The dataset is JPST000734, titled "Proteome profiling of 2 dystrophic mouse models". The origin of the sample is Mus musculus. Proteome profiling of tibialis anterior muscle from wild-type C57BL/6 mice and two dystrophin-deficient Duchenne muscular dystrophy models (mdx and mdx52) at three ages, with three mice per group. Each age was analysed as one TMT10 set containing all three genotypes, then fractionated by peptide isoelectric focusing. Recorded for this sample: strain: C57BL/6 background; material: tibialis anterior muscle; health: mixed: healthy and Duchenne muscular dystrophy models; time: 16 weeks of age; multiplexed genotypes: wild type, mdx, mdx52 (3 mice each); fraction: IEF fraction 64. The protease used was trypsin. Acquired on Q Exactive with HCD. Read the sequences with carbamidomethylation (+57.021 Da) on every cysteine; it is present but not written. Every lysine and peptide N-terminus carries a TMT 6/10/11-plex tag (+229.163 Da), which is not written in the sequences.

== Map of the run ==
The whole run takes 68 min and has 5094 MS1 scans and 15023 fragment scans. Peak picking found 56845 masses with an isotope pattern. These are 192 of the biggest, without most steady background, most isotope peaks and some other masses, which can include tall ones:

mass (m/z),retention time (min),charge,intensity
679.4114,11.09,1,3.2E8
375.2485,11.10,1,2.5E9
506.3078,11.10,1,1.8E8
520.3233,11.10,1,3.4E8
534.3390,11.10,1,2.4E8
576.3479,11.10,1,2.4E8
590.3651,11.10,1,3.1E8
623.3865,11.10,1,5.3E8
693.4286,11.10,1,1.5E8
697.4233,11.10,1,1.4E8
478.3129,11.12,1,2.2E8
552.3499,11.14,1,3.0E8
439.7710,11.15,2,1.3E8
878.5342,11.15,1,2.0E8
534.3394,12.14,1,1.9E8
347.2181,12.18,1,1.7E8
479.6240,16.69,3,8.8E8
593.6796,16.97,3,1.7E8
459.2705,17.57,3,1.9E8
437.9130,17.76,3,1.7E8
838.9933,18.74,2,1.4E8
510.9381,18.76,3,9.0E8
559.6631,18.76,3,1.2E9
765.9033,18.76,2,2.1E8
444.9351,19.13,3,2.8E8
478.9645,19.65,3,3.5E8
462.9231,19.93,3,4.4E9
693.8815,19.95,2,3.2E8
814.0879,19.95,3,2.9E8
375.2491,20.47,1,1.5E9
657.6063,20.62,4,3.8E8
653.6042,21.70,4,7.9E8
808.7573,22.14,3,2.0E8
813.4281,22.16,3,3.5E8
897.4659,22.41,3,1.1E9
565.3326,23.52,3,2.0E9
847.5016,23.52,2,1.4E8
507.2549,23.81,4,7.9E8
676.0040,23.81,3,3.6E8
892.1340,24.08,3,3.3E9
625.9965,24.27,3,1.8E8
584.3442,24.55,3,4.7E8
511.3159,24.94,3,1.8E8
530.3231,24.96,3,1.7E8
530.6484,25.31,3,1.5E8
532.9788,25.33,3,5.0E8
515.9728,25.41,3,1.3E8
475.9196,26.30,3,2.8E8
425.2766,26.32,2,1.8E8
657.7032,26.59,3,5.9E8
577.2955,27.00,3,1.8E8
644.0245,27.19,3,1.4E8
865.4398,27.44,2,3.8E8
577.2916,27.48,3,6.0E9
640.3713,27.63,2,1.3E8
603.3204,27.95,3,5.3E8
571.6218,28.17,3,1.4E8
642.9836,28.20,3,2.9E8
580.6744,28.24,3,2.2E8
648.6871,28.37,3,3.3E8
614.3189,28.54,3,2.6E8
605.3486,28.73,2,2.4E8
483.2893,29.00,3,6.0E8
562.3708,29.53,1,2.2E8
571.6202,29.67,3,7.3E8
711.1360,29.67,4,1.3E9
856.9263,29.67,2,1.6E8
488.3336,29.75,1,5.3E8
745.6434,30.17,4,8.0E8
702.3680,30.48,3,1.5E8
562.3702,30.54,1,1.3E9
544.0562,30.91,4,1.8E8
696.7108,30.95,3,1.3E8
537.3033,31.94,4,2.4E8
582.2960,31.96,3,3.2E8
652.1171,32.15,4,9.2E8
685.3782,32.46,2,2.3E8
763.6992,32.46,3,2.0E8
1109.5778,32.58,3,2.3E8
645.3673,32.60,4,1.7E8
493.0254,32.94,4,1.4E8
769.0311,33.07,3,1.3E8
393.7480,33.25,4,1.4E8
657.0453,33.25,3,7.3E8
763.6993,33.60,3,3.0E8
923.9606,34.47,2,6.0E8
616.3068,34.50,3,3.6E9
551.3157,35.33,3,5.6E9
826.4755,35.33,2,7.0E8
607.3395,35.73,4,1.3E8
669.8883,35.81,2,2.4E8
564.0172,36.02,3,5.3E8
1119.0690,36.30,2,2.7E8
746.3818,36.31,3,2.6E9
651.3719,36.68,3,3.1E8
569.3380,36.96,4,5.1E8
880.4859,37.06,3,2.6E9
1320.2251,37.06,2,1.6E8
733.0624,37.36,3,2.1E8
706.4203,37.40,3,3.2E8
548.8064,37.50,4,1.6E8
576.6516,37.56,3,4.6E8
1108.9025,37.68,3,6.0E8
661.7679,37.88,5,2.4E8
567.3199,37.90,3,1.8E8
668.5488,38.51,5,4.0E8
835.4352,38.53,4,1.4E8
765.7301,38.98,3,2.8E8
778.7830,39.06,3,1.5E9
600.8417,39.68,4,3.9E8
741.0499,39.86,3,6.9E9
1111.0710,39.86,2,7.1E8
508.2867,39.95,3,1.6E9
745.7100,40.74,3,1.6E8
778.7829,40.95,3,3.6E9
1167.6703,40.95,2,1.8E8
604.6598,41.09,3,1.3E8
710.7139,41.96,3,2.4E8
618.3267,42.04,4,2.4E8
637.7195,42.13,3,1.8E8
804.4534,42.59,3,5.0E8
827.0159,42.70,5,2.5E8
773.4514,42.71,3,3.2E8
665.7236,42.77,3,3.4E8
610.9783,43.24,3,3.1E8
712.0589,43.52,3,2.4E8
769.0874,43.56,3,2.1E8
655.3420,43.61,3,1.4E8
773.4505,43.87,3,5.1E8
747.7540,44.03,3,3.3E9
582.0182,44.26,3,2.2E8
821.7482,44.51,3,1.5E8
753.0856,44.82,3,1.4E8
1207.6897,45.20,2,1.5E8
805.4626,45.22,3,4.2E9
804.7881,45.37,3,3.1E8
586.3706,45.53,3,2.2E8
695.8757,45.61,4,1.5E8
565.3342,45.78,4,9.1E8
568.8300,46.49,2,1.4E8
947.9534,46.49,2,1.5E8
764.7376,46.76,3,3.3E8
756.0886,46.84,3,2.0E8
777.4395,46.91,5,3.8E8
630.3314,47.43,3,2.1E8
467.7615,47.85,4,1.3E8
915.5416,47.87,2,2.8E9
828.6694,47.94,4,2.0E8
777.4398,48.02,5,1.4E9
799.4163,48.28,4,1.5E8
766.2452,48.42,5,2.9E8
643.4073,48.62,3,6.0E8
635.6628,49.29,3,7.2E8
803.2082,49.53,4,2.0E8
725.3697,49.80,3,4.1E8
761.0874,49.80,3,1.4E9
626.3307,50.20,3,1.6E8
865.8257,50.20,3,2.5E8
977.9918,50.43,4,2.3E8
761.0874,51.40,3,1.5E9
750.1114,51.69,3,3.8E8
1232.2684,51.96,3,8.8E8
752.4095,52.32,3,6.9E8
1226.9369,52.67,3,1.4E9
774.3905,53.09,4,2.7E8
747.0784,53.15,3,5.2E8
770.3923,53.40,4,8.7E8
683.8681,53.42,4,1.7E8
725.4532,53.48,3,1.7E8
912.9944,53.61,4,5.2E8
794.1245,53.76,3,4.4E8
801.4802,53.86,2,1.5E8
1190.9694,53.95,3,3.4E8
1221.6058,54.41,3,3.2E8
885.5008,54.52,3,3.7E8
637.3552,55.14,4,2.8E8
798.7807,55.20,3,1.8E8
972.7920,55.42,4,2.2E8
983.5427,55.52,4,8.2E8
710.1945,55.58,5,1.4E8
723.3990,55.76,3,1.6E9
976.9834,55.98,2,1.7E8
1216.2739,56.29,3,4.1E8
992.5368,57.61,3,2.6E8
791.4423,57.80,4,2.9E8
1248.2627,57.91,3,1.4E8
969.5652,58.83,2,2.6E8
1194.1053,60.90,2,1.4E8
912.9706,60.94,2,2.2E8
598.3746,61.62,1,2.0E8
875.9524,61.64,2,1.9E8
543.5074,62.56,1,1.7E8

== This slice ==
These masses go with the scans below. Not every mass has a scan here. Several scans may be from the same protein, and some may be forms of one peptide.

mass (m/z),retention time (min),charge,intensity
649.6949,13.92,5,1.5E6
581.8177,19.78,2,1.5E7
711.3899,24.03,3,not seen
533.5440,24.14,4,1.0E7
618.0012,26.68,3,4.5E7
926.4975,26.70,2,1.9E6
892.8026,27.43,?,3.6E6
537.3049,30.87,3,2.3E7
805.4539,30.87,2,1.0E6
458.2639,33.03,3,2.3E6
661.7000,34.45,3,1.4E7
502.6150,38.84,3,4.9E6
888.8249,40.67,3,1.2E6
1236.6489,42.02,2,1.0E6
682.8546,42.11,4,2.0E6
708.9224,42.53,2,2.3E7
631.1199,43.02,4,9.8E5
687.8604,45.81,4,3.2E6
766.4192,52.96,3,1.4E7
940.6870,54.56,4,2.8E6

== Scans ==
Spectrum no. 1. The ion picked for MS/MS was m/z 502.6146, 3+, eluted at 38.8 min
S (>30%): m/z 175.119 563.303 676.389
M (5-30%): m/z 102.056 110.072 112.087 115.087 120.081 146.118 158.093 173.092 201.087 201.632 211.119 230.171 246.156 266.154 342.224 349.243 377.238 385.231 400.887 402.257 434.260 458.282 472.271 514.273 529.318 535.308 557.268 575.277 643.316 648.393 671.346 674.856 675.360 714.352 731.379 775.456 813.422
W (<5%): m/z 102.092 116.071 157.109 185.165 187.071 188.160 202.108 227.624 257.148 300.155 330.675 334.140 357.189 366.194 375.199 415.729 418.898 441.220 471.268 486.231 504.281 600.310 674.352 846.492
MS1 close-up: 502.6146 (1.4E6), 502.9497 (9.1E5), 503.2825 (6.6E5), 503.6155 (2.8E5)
Fragment matches: 175.12 y1 +R; 402.26 y3 +AR; 201.63 y3++; 266.15 y4++ +E; 330.68 y5++ +E; 731.38 y6 +A; 366.19 y6++; 415.73 y7++ +V; 472.27 y8++ +L; 377.24 b1 +F; 434.26 b2 +G; 563.30 b3 +E; 676.39 b4 +L; 775.46 b5 +V; 846.49 b6 +A; 157.11 y1-H2O; 158.09 y1-NH3; 385.23 y3-NH3; 514.27 y4-NH3; 257.15 y4-H2O++; 643.32 y5-NH3; 714.35 y6-NH3; 357.19 y6-H2O++; 813.42 y7-NH3; 349.24 a1; 535.31 a3; 648.39 a4; 173.09 internal-AE-CO; 187.07 internal-GE; 201.09 internal-AE; 300.16 internal-GEL; 486.23 internal-EEAR; 102.06 imm(E); 112.09 imm(R-NH3); 120.08 imm(F); 230.17 cleaved tag
Best hit: FGELVAEEARR (near certain)

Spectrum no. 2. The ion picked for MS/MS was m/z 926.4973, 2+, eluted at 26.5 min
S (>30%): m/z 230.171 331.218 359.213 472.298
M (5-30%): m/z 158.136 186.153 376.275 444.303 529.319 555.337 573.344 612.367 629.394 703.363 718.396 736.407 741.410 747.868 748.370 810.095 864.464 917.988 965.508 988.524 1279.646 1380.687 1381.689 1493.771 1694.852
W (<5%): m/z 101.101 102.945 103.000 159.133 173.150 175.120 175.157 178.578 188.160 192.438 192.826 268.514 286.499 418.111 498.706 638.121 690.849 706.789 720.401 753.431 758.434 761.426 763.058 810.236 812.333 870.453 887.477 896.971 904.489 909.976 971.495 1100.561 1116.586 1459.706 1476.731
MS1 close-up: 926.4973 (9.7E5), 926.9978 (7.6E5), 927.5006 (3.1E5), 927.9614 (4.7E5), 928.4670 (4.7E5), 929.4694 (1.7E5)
Fragment matches: 376.28 y1 +K; 629.39 y3 +D[-18.0106]R; 758.43 y4 +E; 887.48 y5 +E; 988.52 y6 +T; 1116.59 y7 +Q; 1279.65 y8 +Y; 1380.69 y9 +T; 690.85 y9++; 1493.77 y10 +L; 359.21 b1 +E; 472.30 b2 +L; 573.34 b3 +T; 736.41 b4 +Y; 864.46 b5 +Q; 965.51 b6 +T; 1476.73 b10; 612.37 y3-NH3; 741.41 y4-NH3; 870.45 y5-NH3; 971.50 y6-NH3; 555.34 b3-H2O; 718.40 b4-H2O; 331.22 a1; 444.30 a2; 917.99 p-NH3++; 230.17 cleaved tag; 1381.69 y9 iso1
Best hit: ELTYQTEED[-18.0106]RK (very likely)

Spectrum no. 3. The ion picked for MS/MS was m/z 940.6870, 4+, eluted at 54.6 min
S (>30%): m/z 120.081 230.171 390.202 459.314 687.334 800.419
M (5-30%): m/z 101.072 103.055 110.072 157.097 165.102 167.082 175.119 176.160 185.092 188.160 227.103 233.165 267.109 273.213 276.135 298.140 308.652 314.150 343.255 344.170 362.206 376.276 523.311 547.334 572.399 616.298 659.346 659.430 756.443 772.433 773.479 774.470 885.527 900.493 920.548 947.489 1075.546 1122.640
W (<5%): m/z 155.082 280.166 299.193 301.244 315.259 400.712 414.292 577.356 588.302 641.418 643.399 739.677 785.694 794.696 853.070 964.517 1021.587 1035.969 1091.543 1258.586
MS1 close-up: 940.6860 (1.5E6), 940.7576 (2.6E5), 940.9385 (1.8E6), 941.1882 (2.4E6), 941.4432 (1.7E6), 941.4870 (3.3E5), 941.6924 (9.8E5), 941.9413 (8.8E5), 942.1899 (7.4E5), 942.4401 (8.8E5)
Fragment matches: no assignments
Best hit: unknown

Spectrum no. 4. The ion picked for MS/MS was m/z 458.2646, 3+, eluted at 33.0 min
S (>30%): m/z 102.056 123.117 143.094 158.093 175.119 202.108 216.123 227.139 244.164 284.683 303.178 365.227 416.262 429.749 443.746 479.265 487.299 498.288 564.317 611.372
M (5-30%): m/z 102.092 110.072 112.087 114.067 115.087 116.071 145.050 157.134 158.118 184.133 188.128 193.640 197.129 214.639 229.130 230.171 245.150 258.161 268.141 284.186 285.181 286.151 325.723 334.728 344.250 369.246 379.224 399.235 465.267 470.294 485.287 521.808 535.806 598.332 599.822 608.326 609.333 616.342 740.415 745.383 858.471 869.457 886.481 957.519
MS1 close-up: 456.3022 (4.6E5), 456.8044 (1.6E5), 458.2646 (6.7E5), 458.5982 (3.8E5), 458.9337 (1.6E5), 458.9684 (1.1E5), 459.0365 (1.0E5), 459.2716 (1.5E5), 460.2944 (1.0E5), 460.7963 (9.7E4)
Fragment matches: 175.12 y1 +R; 303.18 y3 +GA; 416.26 y4 +L; 487.30 y5 +A; 616.34 y6 +E; 745.38 y7 +E; 858.47 y8 +L; 193.64 b1++ +R; 258.16 b2++ +E; 379.22 b4++ +LE; 886.48 b5 +E; 443.75 b5++; 957.52 b6 +A; 479.27 b6++; 535.81 b7++ +L; 564.32 b8++ +G; 158.09 y1-NH3; 229.13 y2-NH3; 286.15 y3-NH3; 399.24 y4-NH3; 598.33 y6-H2O; 498.29 b2-NH3; 611.37 b3-NH3; 740.42 b4-NH3; 869.46 b5-NH3; 102.06 imm(E); 112.09 imm(R-NH3); 230.17 cleaved tag
Best hit: RELEEALGAR (near certain)

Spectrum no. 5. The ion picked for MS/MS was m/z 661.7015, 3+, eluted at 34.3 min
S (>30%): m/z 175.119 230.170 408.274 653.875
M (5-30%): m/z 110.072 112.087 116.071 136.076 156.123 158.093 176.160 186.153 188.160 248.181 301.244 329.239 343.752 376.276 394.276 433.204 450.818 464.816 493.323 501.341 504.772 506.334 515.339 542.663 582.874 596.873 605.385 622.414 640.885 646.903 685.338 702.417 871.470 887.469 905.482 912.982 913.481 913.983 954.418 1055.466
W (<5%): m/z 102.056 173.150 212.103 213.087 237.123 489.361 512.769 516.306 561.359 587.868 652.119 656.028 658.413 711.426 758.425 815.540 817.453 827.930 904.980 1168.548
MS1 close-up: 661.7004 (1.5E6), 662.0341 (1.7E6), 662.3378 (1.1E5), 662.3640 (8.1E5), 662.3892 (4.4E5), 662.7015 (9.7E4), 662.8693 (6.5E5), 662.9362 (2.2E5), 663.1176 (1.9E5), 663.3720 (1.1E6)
Fragment matches: 175.12 y1 +R; 433.20 y3 +E[+14.0157]D; 954.42 y7; 1055.47 y8 +T; 1168.55 y9 +L; 827.93 y11++ +KE; 329.24 b1 +V; 343.75 b2++ +K; 815.54 b3 +E; 408.27 b3++; 464.82 b4++ +L; 515.34 b5++ +T; 596.87 b6++ +Y; 711.43 b8++ +QT; 158.09 y1-NH3; 506.33 b5-H2O++; 587.87 b6-H2O++; 702.42 b8-H2O++; 301.24 a1; 656.03 p-NH3+++; 102.06 imm(E); 112.09 imm(R-NH3); 136.08 imm(Y); 230.17 cleaved tag
Best hit: VKELTYQTEE[+14.0157]DR (likely); or VKELTYQTEED[+14.0157]R (long shot)
Too few site-determining ions to place the modification firmly.

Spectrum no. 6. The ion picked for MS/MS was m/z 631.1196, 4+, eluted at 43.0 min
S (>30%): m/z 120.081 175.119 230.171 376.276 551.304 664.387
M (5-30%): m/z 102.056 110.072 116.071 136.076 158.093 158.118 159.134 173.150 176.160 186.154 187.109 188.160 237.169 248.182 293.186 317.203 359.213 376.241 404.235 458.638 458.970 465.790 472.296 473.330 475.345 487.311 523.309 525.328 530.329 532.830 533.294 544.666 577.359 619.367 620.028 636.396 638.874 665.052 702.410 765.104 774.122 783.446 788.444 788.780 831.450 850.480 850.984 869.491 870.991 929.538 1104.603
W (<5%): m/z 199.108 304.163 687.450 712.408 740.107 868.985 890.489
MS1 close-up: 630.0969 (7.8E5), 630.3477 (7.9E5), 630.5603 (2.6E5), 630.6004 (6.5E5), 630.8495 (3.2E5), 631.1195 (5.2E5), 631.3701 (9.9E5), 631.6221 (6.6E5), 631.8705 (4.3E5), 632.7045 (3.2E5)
Fragment matches: 175.12 y1 +R; 304.16 y2 +E; 530.33 y4 +LL; 687.45 y7++ +KKE; 458.64 y7+++; 544.67 y9+++ +EE; 929.54 y11++ +PE; 620.03 y11+++; 317.20 b1 +S; 404.24 b2 +S; 551.30 b3 +F; 664.39 b4 +L; 890.49 b6 +PE; 702.41 b12+++; 740.11 b13+++ +L; 158.09 y1-NH3; 533.29 b3-H2O; 376.24 a2; 523.31 a3; 636.40 a4; 102.06 imm(E); 120.08 imm(F); 230.17 cleaved tag; 458.97 y7+++ iso1
Best hit: SSFLPEEEKKELLER (very likely)

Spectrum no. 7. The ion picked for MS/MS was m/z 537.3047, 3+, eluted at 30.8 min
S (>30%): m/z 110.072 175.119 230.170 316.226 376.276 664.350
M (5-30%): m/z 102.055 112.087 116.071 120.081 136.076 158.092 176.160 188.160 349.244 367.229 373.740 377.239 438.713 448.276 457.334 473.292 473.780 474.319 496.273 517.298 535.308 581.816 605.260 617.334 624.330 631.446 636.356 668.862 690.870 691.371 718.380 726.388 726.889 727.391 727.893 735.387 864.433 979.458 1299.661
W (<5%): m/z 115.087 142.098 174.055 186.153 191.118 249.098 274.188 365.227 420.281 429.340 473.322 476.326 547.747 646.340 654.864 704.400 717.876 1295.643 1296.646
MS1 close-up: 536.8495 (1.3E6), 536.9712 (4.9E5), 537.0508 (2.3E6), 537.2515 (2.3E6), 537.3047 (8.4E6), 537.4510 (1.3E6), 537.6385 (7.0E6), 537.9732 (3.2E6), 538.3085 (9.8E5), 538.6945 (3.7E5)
Fragment matches: 175.12 y1 +R; 274.19 y2 +V; 631.45 y3 +K; 316.23 y3++; 373.74 y4++ +D; 473.78 y6++ +AE; 581.82 y8++ +SE; 617.33 y9++ +A; 377.24 b1 +F; 448.28 b2 +A; 535.31 b3 +S; 664.35 b4 +E; 735.39 b5 +A; 864.43 b6 +E; 979.46 b7 +D; 668.86 b8++ +K; 158.09 y1-NH3; 365.23 y4-NH3++; 517.30 b3-H2O; 646.34 b4-H2O; 349.24 a1; 420.28 a2; 636.36 a4; 429.34 internal-KV-CO; 457.33 internal-KV; 473.29 internal-DK; 102.06 imm(E); 112.09 imm(R-NH3); 120.08 imm(F); 230.17 cleaved tag
Best hit: FASEAEDKVR (near certain)

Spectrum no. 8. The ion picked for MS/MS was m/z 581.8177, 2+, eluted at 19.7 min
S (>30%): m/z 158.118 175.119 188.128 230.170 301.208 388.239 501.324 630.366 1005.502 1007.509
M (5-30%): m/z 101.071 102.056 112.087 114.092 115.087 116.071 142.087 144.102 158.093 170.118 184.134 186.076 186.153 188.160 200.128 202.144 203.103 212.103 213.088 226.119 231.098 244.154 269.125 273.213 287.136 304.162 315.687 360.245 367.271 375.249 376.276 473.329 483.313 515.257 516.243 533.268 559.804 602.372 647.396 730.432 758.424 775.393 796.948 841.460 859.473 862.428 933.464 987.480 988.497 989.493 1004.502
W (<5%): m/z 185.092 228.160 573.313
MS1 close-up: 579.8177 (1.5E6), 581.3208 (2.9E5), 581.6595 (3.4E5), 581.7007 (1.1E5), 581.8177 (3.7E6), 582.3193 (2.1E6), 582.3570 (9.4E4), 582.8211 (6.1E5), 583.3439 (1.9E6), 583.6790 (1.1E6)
Fragment matches: 175.12 y1 +R; 304.16 y2 +E; 533.27 y4 +QT; 775.39 y6 +LE; 862.43 y7 +S; 301.21 b1 +A; 388.24 b2 +S; 501.32 b3 +L; 630.37 b4 +E; 758.42 b5 +Q; 859.47 b6 +T; 158.09 y1-NH3; 287.14 y2-NH3; 515.26 y4-H2O; 516.24 y4-NH3; 483.31 b3-H2O; 841.46 b6-H2O; 273.21 a1; 360.25 a2; 473.33 a3; 602.37 a4; 730.43 a5; 203.10 internal-TE-CO; 213.09 internal-TE-H2O; 231.10 internal-TE; 101.07 imm(Q); 102.06 imm(E); 112.09 imm(R-NH3); 230.17 cleaved tag
Best hit: ASLEQTER (near certain)

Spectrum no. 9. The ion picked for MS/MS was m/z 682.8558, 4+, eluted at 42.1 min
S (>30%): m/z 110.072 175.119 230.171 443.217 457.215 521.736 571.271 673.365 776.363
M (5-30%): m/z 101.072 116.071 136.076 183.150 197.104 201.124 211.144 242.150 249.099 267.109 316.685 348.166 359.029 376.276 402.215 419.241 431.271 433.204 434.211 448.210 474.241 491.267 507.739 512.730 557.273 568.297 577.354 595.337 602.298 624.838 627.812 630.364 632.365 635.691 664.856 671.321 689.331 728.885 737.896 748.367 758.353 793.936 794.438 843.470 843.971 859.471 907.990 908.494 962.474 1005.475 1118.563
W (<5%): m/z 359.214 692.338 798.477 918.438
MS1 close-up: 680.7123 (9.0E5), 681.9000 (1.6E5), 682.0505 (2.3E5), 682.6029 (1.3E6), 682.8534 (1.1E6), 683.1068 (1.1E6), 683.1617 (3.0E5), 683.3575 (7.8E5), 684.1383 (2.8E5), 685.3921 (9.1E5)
Fragment matches: no assignments
Best hit: unknown

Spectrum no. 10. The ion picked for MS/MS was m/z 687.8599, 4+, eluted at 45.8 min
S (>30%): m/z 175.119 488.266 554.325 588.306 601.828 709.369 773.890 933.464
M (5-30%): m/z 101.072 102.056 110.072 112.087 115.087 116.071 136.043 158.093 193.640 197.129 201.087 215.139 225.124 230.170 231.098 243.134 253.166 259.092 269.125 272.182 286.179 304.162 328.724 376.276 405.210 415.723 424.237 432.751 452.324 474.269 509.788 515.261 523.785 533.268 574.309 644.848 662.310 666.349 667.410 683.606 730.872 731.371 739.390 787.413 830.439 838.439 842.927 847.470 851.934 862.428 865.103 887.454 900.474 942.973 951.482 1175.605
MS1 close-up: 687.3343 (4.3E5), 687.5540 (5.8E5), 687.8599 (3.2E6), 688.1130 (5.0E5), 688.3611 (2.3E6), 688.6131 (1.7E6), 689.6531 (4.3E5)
Against scan 8, the neutral mass is about 1585.79 Da heavier. Recurring here: scan 8's y1, y2, y4 and y7.
Fragment matches: 175.12 y1 +R; 304.16 y2 +E; 405.21 y3 +T; 533.27 y4 +Q; 662.31 y5 +E; 862.43 y7 +SL; 933.46 y8 +A; 601.83 y10++ +LR; 666.35 y11++ +E; 730.87 y12++ +E; 787.41 y13++ +I; 851.93 y14++ +E; 887.45 y15++ +A; 951.48 y16++ +Q; 193.64 b1++ +R; 286.18 b3++ +AN; 847.47 b5 +LM[+31.9898]; 424.24 b5++; 488.27 b6++ +Q; 523.79 b7++ +A; 1175.61 b8 +E; 588.31 b8++; 644.85 b9++ +I; 709.37 b10++ +E; 773.89 b11++ +E; 830.44 b12++ +L; 739.39 b17+++; 158.09 y1-NH3; 515.26 y4-H2O; 842.93 y14-H2O++; 942.97 y16-NH3++; 554.33 b3-NH3; 667.41 b4-NH3; 415.72 b5-NH3++; 683.61 p-NH3++++; 201.09 internal-AE; 215.14 internal-EI-CO; 225.12 internal-EI-H2O; 231.10 internal-TE; 243.13 internal-EI; 259.09 internal-EE; 101.07 imm(Q); 102.06 imm(E); 112.09 imm(R-NH3); 230.17 cleaved tag; 731.37 y12++ iso1
Best hit: RANLM[+31.9898]QAEIEELRASLEQTER (very likely)

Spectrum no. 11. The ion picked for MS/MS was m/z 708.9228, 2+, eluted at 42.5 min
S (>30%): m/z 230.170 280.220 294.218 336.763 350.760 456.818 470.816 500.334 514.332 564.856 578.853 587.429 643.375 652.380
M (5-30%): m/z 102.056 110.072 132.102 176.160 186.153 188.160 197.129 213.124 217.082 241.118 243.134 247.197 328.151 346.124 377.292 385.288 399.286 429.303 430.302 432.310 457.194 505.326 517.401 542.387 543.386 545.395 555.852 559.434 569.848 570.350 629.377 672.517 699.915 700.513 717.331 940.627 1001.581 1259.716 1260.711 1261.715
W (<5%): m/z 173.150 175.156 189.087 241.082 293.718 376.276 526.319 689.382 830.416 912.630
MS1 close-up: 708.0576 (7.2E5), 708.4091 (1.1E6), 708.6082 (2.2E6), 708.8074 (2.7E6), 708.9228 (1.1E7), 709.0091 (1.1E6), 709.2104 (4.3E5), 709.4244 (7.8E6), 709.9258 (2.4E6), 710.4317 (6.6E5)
Fragment matches: 132.10 y1 +L; 717.33 y6; 830.42 y7 +L; 587.43 b1 +K; 700.51 b2 +L; 940.63 b4 +PE[+14.0157]; 470.82 b4++; 514.33 b5++ +S; 578.85 b6++ +E; 643.38 b7++ +E; 243.13 y2-H2O; 505.33 b5-H2O++; 569.85 b6-H2O++; 559.43 a1; 672.52 a2; 912.63 a4; 699.92 p-H2O++; 328.15 internal-PE[+14.0157]S; 346.12 internal-SEE; 457.19 internal-PE[+14.0157]SE; 102.06 imm(E); 230.17 cleaved tag; 570.35 b6-H2O++ iso1
Best hit: KLPE[+14.0157]SEEL (very likely)

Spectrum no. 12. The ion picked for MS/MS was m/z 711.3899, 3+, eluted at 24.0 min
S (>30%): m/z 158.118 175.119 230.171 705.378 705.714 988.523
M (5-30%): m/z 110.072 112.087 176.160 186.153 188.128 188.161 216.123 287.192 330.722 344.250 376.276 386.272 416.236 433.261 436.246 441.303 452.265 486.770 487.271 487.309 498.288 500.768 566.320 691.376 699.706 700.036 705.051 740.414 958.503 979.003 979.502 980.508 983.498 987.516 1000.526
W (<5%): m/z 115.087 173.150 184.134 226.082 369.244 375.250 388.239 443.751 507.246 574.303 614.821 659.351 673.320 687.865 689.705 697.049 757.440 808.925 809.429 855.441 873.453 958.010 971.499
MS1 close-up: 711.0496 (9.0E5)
Fragment matches: 175.12 y1 +R; 330.72 y3++ +QK; 452.27 y5++ +NE; 566.32 y7++ +VE; 687.87 y9++ +NE; 808.93 y11++ +LE; 873.45 y12++ +E; 386.27 b1 +R; 757.44 b4 +ELE; 436.25 b5++ +N; 1000.53 b6 +E; 500.77 b6++; 614.82 b8++ +VE; 443.75 y5-NH3++; 498.29 b2-NH3; 740.41 b4-NH3; 983.50 b6-NH3; 705.05 p-H2O+++; 705.38 p-NH3+++; 112.09 imm(R-NH3); 230.17 cleaved tag; 705.71 p-NH3+++ iso1; 809.43 y11++ iso1
Best hit: RELENEVENEQKR selected as M+1 (near certain)

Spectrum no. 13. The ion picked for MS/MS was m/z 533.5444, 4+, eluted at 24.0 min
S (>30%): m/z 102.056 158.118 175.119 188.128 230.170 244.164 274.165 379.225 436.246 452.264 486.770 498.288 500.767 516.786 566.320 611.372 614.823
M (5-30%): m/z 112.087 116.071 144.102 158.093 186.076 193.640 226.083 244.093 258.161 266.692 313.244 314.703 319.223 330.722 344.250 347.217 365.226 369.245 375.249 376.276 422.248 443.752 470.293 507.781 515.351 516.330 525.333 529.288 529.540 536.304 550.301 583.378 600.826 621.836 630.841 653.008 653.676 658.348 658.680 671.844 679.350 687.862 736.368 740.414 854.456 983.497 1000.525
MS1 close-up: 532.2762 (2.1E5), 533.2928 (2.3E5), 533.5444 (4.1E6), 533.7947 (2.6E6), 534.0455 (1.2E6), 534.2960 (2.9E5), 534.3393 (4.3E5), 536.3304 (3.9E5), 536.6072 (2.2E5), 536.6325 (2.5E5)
Fragment matches: 175.12 y1 +R; 266.69 y2++ +K; 330.72 y3++ +Q; 452.26 y5++ +NE; 516.79 y6++ +E; 566.32 y7++ +V; 630.84 y8++ +E; 687.86 y9++ +N; 193.64 b1++ +R; 258.16 b2++ +E; 314.70 b3++ +L; 379.23 b4++ +E; 436.25 b5++ +N; 1000.53 b6 +E; 500.77 b6++; 550.30 b7++ +V; 614.82 b8++ +E; 671.84 b9++ +N; 736.37 b10++ +E; 158.09 y1-NH3; 515.35 y2-NH3; 443.75 y5-NH3++; 507.78 y6-H2O++; 621.84 y8-H2O++; 679.35 y9-NH3++; 498.29 b2-NH3; 611.37 b3-NH3; 740.41 b4-NH3; 854.46 b5-NH3; 983.50 b6-NH3; 529.29 p-NH3++++; 226.08 internal-EN-H2O; 244.09 internal-EN; 102.06 imm(E); 112.09 imm(R-NH3); 230.17 cleaved tag; 529.54 p-NH3++++ iso1
Best hit: RELENEVENEQKR (near certain)

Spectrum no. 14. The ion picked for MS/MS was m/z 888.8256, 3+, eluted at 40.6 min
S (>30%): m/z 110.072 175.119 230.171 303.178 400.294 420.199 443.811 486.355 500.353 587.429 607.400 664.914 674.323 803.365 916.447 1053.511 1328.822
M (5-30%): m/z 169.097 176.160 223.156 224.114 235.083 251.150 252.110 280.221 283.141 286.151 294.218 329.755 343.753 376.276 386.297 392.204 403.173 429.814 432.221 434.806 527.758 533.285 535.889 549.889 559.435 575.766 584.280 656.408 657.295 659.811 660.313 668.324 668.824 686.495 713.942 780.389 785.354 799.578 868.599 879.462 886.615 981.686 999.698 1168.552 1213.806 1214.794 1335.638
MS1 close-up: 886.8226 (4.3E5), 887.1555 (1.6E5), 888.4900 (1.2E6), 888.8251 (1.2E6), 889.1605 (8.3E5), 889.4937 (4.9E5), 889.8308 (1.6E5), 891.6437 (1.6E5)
Fragment matches: 175.12 y1 +R; 303.18 y2 +Q; 432.22 y3 +E; 674.32 y5 +NQ; 803.37 y6 +E; 916.45 y7 +I; 1053.51 y8 +H; 584.28 y9++ +N; 1335.64 y11 +PA; 668.32 y11++; 587.43 b1 +K; 294.22 b1++; 686.50 b2 +V; 343.75 b2++; 799.58 b3 +L; 400.29 b3++; 886.62 b4 +S; 443.81 b4++; 999.70 b5 +L; 500.35 b5++; 549.89 b6++ +V; 607.40 b7++ +D; 1328.82 b8 +D; 664.91 b8++; 286.15 y2-NH3; 657.30 y5-NH3; 785.35 y6-H2O; 575.77 y9-NH3++; 659.81 y11-NH3++; 868.60 b4-H2O; 434.81 b4-H2O++; 981.69 b5-H2O; 559.44 a1; 169.10 internal-PA; 223.16 internal-HI-CO; 224.11 internal-NH-CO; 251.15 internal-HI; 252.11 internal-NH; 283.14 internal-PAN; 420.20 internal-PANH; 533.29 internal-PANHI; 110.07 imm(H); 230.17 cleaved tag; 660.31 y11-NH3++ iso1; 668.82 y11++ iso1
Best hit: KVLSLVDDPANHIENQEQR selected as M+1 (near certain)

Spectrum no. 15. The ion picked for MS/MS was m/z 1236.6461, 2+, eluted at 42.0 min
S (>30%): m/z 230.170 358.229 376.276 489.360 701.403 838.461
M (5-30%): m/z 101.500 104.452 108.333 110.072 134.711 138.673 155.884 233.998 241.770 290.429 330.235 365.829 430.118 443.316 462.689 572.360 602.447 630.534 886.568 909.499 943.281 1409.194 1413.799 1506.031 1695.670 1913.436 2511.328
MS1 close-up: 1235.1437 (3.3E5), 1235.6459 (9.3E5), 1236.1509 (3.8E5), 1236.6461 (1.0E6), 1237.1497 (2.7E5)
Fragment matches: 376.28 y1 +K; 489.36 y2 +L; 602.45 y3 +I; 886.57 y5 +FH; 358.23 b1 +Q; 572.36 b3 +LT; 701.40 b4 +E; 838.46 b5 +H; 909.50 b6 +A; 330.24 a1; 443.32 a2; 110.07 imm(H); 230.17 cleaved tag
Best hit: QLTEHAVEGDCDFHILK selected as M+2 (near certain)

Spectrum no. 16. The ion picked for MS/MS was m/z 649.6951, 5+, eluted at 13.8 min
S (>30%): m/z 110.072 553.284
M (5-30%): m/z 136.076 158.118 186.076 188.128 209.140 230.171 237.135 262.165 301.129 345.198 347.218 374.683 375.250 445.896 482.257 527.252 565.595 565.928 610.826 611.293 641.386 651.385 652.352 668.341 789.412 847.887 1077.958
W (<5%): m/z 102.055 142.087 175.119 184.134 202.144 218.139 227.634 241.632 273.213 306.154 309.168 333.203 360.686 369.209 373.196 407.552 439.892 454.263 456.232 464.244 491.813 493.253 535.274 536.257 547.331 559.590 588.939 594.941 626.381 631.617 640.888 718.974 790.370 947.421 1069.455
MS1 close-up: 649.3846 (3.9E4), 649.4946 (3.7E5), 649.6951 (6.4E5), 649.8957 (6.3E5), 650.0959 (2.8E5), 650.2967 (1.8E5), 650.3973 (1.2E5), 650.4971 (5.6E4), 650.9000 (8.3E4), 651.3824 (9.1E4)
Fragment matches: 175.12 y1 +R; 456.23 y4 +SHG; 553.28 y5 +P; 652.35 y6 +V; 789.41 y7 +H; 345.20 b1 +D; 482.26 b2 +H; 241.63 b2++; 611.29 b3 +E; 306.15 b3++; 374.68 b4++ +H; 369.21 b5+++ +K; 610.83 b6++ +D; 407.55 b6+++; 668.34 b7++ +D; 445.90 b7+++; 790.37 b9++ +ED; 527.25 b9+++; 847.89 b10++ +D; 565.60 b10+++; 1077.96 b14++; 718.97 b14+++; 535.27 y5-H2O; 536.26 y5-NH3; 464.24 b2-H2O; 1069.46 b14-NH3++; 454.26 a2; 209.14 internal-HV-CO; 237.14 internal-HV; 301.13 internal-YH; 102.06 imm(E); 110.07 imm(H); 136.08 imm(Y); 230.17 cleaved tag; 565.93 b10+++ iso1
Best hit: DHEHKDDEDDSEEDYHHVPSHGR selected as M+1 (near certain)

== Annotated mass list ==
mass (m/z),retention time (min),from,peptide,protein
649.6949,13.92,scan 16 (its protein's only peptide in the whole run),DHEHKDDEDDSEEDYHHVPSHGR selected as M+1,Hrc (rests on one peptide)
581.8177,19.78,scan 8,ASLEQTER,Myh4
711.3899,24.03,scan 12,RELENEVENEQKR selected as M+1,Myh4
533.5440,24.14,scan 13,RELENEVENEQKR,Myh4
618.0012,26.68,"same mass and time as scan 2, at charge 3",ELTYQTEED[-18.0106]RK,Myh4 (or a close relative)
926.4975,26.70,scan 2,ELTYQTEED[-18.0106]RK,Myh4 (or a close relative)
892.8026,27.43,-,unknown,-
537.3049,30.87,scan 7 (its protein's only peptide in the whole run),FASEAEDKVR,Lars1 (rests on one peptide)
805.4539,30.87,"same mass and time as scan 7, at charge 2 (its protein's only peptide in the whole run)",FASEAEDKVR,Lars1 (rests on one peptide)
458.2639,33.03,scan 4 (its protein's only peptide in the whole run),RELEEALGAR,Synm (rests on one peptide)
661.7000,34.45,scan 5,VKELTYQTEE[+14.0157]DR (site uncertain),Myh4 (or a close relative)
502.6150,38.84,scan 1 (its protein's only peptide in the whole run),FGELVAEEARR,Abcd1 (rests on one peptide)
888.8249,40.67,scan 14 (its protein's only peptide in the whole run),KVLSLVDDPANHIENQEQR selected as M+1,Mrpl37 (rests on one peptide)
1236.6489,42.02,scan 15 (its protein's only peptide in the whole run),QLTEHAVEGDCDFHILK selected as M+2,Ahsg (rests on one peptide)
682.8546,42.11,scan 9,unknown,-
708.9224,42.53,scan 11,KLPE[+14.0157]SEEL,Myoz3
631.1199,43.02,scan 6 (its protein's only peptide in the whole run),SSFLPEEEKKELLER,Ada (rests on one peptide)
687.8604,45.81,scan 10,RANLM[+31.9898]QAEIEELRASLEQTER,Myh4
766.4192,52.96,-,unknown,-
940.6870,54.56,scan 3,unknown,-

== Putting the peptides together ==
- Scans 2, 5, 8, 10, 12 and 13: 5 peptides of Myosin-4 (Myh4, Q5SX39). These scans cover residues 1681-1701, 1824-1836 and 1851-1863 of its 1939 residues. 2 of the peptides could also come from a close relative.